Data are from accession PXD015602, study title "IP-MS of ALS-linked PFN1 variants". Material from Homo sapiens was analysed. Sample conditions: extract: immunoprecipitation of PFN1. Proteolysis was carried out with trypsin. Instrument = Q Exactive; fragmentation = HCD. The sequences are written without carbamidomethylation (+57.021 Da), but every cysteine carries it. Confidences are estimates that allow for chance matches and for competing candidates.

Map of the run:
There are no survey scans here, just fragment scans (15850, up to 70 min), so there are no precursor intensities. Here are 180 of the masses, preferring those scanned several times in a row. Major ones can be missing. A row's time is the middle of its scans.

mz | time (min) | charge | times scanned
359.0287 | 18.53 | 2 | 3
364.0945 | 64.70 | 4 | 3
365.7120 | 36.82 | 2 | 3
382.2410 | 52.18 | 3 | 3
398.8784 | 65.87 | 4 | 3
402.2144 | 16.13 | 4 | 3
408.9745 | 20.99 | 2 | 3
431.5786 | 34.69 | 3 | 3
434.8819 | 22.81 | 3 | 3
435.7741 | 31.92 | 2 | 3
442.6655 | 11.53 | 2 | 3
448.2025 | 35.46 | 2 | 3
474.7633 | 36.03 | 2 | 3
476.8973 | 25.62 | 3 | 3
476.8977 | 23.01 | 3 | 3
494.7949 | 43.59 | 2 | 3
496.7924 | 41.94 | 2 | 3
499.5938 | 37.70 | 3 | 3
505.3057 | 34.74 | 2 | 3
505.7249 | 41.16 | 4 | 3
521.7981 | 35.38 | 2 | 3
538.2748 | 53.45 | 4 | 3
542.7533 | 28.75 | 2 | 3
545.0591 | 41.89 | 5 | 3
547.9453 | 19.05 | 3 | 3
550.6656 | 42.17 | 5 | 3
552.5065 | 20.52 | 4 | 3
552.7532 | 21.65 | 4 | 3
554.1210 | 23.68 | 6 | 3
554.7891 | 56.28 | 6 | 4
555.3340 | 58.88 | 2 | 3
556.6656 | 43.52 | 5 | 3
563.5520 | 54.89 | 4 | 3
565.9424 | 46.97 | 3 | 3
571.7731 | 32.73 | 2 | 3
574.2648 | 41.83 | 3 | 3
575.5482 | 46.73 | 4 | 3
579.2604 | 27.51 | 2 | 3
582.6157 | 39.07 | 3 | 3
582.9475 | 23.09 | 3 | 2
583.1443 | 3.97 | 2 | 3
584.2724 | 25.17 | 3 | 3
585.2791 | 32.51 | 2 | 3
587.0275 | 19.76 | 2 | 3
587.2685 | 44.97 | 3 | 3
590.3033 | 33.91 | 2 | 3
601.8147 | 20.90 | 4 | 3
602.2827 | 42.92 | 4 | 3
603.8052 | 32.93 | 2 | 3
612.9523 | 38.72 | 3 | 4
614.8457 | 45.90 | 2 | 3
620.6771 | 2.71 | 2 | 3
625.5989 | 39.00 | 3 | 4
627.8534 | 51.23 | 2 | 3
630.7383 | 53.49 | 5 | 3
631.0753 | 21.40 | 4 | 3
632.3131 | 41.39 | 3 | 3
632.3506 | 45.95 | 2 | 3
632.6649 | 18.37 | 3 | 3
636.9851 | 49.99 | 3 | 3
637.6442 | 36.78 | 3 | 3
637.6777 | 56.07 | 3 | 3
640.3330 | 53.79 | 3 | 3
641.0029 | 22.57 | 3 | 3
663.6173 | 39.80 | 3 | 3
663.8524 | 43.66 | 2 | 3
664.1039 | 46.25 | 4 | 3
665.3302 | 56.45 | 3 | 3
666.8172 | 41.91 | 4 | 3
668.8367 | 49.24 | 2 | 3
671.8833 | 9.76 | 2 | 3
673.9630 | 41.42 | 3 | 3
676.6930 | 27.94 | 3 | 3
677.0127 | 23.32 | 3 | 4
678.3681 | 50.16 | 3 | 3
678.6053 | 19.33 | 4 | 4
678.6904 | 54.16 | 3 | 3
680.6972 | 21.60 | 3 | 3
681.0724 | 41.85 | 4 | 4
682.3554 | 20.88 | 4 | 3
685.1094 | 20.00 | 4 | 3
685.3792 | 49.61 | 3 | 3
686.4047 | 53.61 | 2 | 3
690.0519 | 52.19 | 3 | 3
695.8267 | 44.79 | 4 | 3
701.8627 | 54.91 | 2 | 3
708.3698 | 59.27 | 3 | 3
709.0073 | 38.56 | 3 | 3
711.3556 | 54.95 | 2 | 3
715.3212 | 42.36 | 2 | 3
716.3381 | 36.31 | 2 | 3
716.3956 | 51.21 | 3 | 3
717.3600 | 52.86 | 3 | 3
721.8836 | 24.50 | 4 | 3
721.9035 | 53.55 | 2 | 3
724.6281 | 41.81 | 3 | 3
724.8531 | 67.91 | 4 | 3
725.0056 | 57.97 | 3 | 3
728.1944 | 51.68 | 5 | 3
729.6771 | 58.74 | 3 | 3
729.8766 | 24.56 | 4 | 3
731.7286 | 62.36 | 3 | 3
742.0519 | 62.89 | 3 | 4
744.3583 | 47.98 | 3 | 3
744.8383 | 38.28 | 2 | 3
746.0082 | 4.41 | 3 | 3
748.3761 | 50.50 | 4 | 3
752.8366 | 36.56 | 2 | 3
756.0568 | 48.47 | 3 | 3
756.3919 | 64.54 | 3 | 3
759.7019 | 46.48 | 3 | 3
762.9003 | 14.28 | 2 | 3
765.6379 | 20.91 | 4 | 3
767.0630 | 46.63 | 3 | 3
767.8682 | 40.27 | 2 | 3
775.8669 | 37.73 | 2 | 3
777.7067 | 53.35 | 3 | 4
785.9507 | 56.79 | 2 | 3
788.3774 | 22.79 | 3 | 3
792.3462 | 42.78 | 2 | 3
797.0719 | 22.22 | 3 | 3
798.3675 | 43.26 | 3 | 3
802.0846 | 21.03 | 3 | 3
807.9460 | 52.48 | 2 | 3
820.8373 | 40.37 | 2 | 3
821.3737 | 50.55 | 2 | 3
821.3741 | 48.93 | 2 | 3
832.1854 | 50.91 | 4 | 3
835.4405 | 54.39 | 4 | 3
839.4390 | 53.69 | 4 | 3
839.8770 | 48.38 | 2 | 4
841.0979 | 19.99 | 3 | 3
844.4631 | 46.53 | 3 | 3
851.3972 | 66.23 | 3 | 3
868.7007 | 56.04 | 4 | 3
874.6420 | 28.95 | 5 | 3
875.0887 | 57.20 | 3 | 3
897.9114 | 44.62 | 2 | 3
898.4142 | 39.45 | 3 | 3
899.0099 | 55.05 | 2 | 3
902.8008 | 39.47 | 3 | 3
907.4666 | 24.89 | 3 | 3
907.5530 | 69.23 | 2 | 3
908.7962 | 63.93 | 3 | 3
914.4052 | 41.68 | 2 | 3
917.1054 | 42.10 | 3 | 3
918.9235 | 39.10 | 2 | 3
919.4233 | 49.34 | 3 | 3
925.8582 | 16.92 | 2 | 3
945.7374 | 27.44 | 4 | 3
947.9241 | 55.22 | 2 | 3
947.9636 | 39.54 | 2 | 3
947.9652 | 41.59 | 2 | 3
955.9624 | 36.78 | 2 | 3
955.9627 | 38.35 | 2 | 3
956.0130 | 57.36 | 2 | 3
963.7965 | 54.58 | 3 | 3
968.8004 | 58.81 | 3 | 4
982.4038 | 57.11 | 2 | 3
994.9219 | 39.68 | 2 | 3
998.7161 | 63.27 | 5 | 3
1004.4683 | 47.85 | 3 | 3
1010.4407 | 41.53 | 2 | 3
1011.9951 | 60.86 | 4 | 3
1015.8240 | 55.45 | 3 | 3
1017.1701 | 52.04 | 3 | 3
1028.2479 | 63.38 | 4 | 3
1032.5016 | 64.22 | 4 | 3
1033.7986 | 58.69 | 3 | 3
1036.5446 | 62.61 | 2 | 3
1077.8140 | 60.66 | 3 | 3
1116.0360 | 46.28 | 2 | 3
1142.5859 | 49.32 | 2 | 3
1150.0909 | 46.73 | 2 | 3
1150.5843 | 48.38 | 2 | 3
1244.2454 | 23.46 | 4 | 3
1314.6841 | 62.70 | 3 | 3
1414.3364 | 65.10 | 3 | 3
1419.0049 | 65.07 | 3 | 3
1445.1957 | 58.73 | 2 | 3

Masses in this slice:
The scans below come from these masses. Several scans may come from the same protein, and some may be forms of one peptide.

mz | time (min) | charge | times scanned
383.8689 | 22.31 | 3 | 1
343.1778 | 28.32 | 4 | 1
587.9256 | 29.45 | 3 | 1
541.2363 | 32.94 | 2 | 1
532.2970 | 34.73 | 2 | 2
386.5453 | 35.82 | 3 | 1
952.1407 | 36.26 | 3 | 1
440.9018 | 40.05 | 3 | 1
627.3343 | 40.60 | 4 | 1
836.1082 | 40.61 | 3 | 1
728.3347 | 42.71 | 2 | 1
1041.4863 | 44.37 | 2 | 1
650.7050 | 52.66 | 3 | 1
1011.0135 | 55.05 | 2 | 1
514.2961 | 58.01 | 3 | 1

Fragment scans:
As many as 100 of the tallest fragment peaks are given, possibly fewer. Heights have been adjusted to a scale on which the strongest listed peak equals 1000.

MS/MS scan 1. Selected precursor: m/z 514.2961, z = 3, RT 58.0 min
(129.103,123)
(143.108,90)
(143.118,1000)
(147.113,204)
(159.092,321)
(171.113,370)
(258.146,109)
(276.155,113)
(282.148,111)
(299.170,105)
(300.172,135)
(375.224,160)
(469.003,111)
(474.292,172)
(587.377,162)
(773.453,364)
Fragment ions:
y_1: 147.113
y_2: 276.155
y_3: 375.224
y_4: 474.292
y_5: 587.377
y_6: 773.453
b_2: 171.113
y_1-H2O: 129.103
y_2-H2O: 258.146
b_3-H2O: 282.148
a_2: 143.118
internal GLQ: 299.170
internal WL: 300.172
Imm-W: 159.092
Ranking:
#1 GLEGLQVAWLVVEK: 0.99

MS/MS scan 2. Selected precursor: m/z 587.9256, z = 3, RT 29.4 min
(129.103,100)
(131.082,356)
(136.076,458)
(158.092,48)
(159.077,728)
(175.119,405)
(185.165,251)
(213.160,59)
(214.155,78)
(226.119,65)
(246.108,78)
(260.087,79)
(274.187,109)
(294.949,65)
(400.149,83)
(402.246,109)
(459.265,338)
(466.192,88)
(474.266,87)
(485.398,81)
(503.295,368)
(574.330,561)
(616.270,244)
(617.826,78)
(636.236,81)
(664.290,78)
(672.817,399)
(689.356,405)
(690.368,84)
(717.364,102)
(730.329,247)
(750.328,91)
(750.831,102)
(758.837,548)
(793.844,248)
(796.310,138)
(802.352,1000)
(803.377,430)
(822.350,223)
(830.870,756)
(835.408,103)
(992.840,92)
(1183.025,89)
Fragment ions:
y_1: 175.119
y_2: 274.187
y_3: 402.246
y_4: 503.295
y_5: 574.330
y_6: 689.356
y_10²⁺: 616.270
y_11²⁺: 672.817
y_12²⁺: 730.329
y_13²⁺: 758.837
y_14²⁺: 802.352
y_15²⁺: 830.870
b_2: 159.077
b_3: 246.108
b_8: 796.310
y_1-NH3: 158.092
y_13-NH3²⁺: 750.328
y_14-NH3²⁺: 793.844
y_15-NH3²⁺: 822.350
b_5-H2O: 400.149
a_2: 131.082
internal SGD: 260.087
Imm-Y: 136.076
y_13-NH3²⁺+i: 750.831
Ranking:
#1 TGSGDIENYNDATQVR with a sodium ion in place of a proton (+21.982 Da); the site is not settled: 0.90

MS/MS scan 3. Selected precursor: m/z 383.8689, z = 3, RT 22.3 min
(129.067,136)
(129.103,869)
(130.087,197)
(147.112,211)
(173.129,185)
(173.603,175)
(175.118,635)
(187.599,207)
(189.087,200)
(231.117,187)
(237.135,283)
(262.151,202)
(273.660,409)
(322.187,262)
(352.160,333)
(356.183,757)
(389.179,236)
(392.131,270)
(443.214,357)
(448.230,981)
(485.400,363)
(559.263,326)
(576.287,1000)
Fragment ions:
y_1: 175.118
y_2: 262.151
y_3: 448.230
y_4: 576.287
b_2: 237.135
b_3²⁺: 187.599
b_4²⁺: 231.117
y_4-NH3: 559.263
b_3-H2O: 356.183
b_4-H2O: 443.214
Ranking:
#1 HVHSIQWSR: 0.99

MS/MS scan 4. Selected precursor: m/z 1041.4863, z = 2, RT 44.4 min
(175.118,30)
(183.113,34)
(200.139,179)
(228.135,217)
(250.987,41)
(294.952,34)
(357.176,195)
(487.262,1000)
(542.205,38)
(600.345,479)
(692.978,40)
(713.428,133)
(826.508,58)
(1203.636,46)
Fragment ions:
y_1: 175.118
y_5: 487.262
y_6: 600.345
y_7: 713.428
y_8: 826.508
y_11: 1203.636
b_2: 228.135
b_3: 357.176
a_2: 200.139
Ranking:
#1 NLEYDDETM[+15.9949]ELILPSGAR: 0.90

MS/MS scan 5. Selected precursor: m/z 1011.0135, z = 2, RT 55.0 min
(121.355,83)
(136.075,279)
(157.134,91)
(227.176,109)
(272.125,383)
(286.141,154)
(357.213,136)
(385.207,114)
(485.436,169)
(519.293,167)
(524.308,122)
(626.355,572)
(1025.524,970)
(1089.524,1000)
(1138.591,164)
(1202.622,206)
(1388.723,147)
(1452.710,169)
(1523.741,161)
Fragment ions:
y_9: 1089.524
y_10: 1202.622
y_12: 1452.710
y_13: 1523.741
b_3: 272.125
b_4: 385.207
y_9-CH4SO: 1025.524
a_4: 357.213
internal LL: 227.176
internal GDL: 286.141
Imm-Y: 136.075
Ranking:
#1 VGDLLASYIPEDEALM[+15.9949]LR: 0.90

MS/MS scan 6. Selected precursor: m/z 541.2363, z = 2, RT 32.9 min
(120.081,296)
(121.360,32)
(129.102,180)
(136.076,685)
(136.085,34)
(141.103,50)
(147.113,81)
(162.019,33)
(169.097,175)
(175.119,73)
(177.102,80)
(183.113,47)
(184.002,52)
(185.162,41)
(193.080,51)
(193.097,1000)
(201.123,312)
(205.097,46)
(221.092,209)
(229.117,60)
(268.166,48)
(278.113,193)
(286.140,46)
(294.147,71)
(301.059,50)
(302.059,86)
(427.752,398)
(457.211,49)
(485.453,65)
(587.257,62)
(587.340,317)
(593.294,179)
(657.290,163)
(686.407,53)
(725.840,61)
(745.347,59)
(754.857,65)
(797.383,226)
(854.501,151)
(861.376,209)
Fragment ions:
y_1: 147.113
y_2: 294.147
y_3: 457.211
y_5: 657.290
y_7: 861.376
b_2: 221.092
b_3: 278.113
y_1-H2O: 129.102
y_5-CH4SO: 593.294
y_7-CH4SO: 797.383
a_2: 193.097
internal GF-CO: 177.102
internal GF: 205.097
Imm-F: 120.081
Imm-Y: 136.076
Ranking:
#1 GYGFAEYM[+15.9949]K: 0.99

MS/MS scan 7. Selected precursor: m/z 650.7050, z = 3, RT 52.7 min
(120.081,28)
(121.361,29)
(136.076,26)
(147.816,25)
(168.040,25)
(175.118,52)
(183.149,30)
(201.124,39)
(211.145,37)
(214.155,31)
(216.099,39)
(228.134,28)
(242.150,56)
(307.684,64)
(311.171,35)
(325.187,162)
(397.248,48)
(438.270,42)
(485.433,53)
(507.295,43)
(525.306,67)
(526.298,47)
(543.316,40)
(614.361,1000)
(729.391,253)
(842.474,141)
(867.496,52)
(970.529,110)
Fragment ions: none made
Ranking: none found

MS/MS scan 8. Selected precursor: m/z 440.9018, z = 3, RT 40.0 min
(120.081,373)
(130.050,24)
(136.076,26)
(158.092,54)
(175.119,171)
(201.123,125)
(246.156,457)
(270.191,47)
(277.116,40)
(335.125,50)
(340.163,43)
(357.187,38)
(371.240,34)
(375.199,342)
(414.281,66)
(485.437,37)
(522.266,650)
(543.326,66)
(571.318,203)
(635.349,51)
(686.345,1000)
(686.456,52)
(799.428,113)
Fragment ions:
y_1: 175.119
y_2: 246.156
y_3: 375.199
y_4: 522.266
y_5: 635.349
b_2: 270.191
b_3: 371.240
b_5: 571.318
b_6: 686.345
b_7: 799.428
y_1-NH3: 158.092
y_3-H2O: 357.187
a_5: 543.326
internal FE: 277.116
Imm-F: 120.081
Ranking:
#1 RLTAEDLFEAR: 0.99

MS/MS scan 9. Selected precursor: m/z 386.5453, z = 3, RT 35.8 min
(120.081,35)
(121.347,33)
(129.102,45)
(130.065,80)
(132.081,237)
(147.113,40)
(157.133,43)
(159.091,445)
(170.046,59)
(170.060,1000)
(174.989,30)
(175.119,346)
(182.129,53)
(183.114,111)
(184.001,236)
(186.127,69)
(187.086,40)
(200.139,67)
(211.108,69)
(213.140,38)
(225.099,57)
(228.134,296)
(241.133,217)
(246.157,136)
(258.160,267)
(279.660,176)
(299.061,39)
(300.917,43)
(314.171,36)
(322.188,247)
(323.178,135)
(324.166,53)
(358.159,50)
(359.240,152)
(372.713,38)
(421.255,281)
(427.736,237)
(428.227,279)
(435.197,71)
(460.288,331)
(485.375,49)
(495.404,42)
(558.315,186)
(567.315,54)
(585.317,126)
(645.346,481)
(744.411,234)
Fragment ions:
y_1: 175.119
y_2: 322.188
y_3: 421.255
y_4: 558.315
y_4²⁺: 279.660
y_5: 645.346
y_5²⁺: 323.178
y_6: 744.411
y_6²⁺: 372.713
y_5-H2O²⁺: 314.171
y_7-H2O²⁺: 427.736
y_7-NH3²⁺: 428.227
a_2: 258.160
internal VQ-CO: 200.139
internal SH: 225.099
internal VQ: 228.134
internal VSH: 324.166
Imm-F: 120.081
Imm-W: 159.091
Ranking:
#1 WVQVSHVFR: 0.99

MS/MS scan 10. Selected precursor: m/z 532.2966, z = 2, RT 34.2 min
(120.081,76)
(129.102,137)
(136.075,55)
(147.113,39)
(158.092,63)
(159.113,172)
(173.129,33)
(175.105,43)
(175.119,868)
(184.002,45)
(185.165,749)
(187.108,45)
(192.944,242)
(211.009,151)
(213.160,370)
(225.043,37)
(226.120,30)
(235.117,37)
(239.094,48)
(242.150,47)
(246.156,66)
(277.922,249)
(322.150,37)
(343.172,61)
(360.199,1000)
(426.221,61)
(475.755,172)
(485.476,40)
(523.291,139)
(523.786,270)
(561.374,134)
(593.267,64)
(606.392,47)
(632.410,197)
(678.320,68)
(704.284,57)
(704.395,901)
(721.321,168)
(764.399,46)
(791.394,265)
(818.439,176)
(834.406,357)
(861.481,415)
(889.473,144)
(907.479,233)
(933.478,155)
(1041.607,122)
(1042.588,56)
Fragment ions:
y_1: 175.119
y_2: 246.156
y_3: 360.199
y_7²⁺: 426.221
y_8²⁺: 475.755
b_2: 213.160
b_6: 704.395
b_7: 818.439
b_8: 889.473
y_1-NH3: 158.092
y_3-NH3: 343.172
y_5-NH3: 593.267
y_6-NH3: 721.321
y_7-NH3: 834.406
y_8-NH3: 933.478
a_2: 185.165
a_8: 861.481
precursor-H2O²⁺: 523.291
precursor-NH3²⁺: 523.786
internal LQ: 242.150
Ranking:
#1 IVLQIDNAR, carrying a sodium ion in place of a proton (+21.982 Da) at an undetermined site: 0.90

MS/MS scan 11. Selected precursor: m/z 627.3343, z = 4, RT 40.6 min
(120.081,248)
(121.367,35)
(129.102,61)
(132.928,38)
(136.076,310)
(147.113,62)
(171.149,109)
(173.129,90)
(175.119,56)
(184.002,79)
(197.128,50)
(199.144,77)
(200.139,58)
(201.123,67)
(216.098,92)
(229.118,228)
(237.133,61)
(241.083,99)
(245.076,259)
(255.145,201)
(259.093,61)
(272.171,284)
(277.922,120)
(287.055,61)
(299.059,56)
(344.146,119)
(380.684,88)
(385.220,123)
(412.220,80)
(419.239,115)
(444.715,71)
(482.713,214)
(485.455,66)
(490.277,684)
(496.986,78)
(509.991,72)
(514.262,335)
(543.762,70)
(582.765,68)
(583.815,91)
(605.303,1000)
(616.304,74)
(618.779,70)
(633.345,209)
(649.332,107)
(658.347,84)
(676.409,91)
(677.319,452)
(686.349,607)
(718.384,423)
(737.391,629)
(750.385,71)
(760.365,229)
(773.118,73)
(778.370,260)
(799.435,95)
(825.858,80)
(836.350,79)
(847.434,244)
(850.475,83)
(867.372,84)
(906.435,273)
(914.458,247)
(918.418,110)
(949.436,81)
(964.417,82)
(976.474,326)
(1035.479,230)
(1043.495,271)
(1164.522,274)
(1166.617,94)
Fragment ions:
y_1: 147.113
y_6: 737.391
y_7: 850.475
y_10: 1166.617
y_10²⁺: 583.815
y_11²⁺: 633.345
b_6: 686.349
b_7: 799.435
b_8: 914.458
b_9: 1043.495
y_1-H2O: 129.102
a_6: 658.347
Ranking:
#1 RIEESAIDEVVVTNTIPHEVQK: 0.90
Likely interfering peptide: RLDEYTQEEIDAFPR (3+, m/z 627.97): y_1 175.119, y_2 272.171, b_3 385.220, y_3 419.239, y_4 490.277, b_4 514.262, y_5 605.303, y_6 718.384, b_6 778.370, y_7 847.434, b_7 906.435, y_8 976.474, b_8 1035.479, b_9 1164.522

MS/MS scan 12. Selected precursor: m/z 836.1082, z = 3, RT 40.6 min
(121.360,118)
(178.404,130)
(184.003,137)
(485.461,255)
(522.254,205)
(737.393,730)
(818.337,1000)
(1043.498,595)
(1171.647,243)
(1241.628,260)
Fragment ions:
y_6: 737.393
b_9: 1043.498
b_9²⁺: 522.254
b_11: 1241.628
Ranking:
#1 RIEESAIDEVVVTNTIPHEVQK: 0.60

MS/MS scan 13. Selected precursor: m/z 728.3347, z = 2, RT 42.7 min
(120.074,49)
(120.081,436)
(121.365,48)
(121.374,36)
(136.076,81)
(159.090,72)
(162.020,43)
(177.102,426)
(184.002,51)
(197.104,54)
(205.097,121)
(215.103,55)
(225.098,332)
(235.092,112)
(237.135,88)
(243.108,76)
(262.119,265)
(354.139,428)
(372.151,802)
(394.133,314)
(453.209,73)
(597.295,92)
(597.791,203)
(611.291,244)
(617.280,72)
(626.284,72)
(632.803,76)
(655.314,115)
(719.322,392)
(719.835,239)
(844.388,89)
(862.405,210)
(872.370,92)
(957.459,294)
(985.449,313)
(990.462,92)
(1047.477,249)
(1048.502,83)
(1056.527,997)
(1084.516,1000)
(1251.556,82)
Fragment ions: none made
Ranking: unknown

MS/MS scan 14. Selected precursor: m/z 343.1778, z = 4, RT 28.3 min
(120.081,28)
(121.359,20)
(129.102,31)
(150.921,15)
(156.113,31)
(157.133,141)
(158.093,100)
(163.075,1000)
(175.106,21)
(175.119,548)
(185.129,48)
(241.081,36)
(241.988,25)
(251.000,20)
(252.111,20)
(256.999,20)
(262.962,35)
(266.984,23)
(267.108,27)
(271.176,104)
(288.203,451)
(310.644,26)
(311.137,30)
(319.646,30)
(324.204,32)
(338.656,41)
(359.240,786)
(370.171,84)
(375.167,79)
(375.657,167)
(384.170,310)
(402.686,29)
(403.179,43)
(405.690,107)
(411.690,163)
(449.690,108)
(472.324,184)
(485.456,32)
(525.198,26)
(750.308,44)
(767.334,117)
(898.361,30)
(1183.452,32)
Fragment ions:
y_1: 175.119
y_2: 288.203
y_3: 359.240
y_4: 472.324
b_5²⁺: 319.646
b_6: 767.334
b_6²⁺: 384.170
b_7²⁺: 449.690
y_1-NH3: 158.093
y_2-NH3: 271.176
b_5-H2O²⁺: 310.644
b_5-NH3²⁺: 311.137
b_6-NH3: 750.308
b_6-H2O²⁺: 375.167
b_6-NH3²⁺: 375.657
internal LA-CO: 157.133
internal LA: 185.129
internal NH: 252.111
internal HE: 267.108
internal HEEE: 525.198
Ranking:
#1 KNHEEEMLALR: 0.99

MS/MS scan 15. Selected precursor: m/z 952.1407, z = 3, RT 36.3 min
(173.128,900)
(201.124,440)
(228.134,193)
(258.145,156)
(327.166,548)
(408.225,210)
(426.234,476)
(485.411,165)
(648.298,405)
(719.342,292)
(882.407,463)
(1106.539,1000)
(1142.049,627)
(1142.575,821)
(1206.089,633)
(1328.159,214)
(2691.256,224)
Fragment ions:
y_9: 719.342
y_10: 882.407
y_24²⁺: 1106.539
y_25²⁺: 1142.049
y_26²⁺: 1206.089
b_2: 201.124
b_3: 258.145
b_4-H2O: 327.166
b_5-H2O: 426.234
a_2: 173.128
internal VQ: 228.134
Ranking:
#1 SLGSVQAPSYGARPVSSAASVYAGAGGSGSR: 0.90

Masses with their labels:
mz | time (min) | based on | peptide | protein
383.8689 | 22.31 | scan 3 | HVHSIQWSR | MAP3K20
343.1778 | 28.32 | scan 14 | KNHEEEMLALR | KRT16 (or a close relative), a contaminant
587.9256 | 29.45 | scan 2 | TGSGDIENYNDATQVR with a sodium ion in place of a proton (+21.982 Da); the site is not settled | AMY1A (or a close relative)
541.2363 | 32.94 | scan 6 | GYGFAEYM[+15.9949]K | RAVER1 (or a close relative)
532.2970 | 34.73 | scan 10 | IVLQIDNAR with a sodium ion in place of a proton (+21.982 Da) (unlocalised) | KRT18 (or a close relative)
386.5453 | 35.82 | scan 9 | WVQVSHVFR | NCCRP1
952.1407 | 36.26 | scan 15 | SLGSVQAPSYGARPVSSAASVYAGAGGSGSR | KRT18 (or a close relative)
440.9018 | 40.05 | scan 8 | RLTAEDLFEAR | PLEC
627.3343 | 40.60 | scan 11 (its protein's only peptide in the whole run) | RIEESAIDEVVVTNTIPHEVQK | PRPSAP2 (rests on one peptide)
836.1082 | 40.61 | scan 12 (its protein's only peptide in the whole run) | RIEESAIDEVVVTNTIPHEVQK (uncertain) | PRPSAP2, if the peptide is right (rests on one peptide)
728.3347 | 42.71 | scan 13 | unknown | -
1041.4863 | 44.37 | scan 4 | NLEYDDETM[+15.9949]ELILPSGAR | ZNF622
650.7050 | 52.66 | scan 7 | unknown | -
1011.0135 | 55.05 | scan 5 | VGDLLASYIPEDEALM[+15.9949]LR | SCNM1
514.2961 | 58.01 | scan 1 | GLEGLQVAWLVVEK | MAP3K20

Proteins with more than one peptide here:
- Scans 1 and 3: 2 peptides of Mitogen-activated protein kinase kinase kinase 20 (MAP3K20, Q9NYL2). These scans cover residues 208-221 and 528-536 of its 800 residues.
- Scans 10 and 15: 2 peptides of Keratin, type I cytoskeletal 18 (KRT18, P05783). These scans cover residues 15-45 and 150-158 of its 430 residues. 1 of the peptides could also come from a close relative.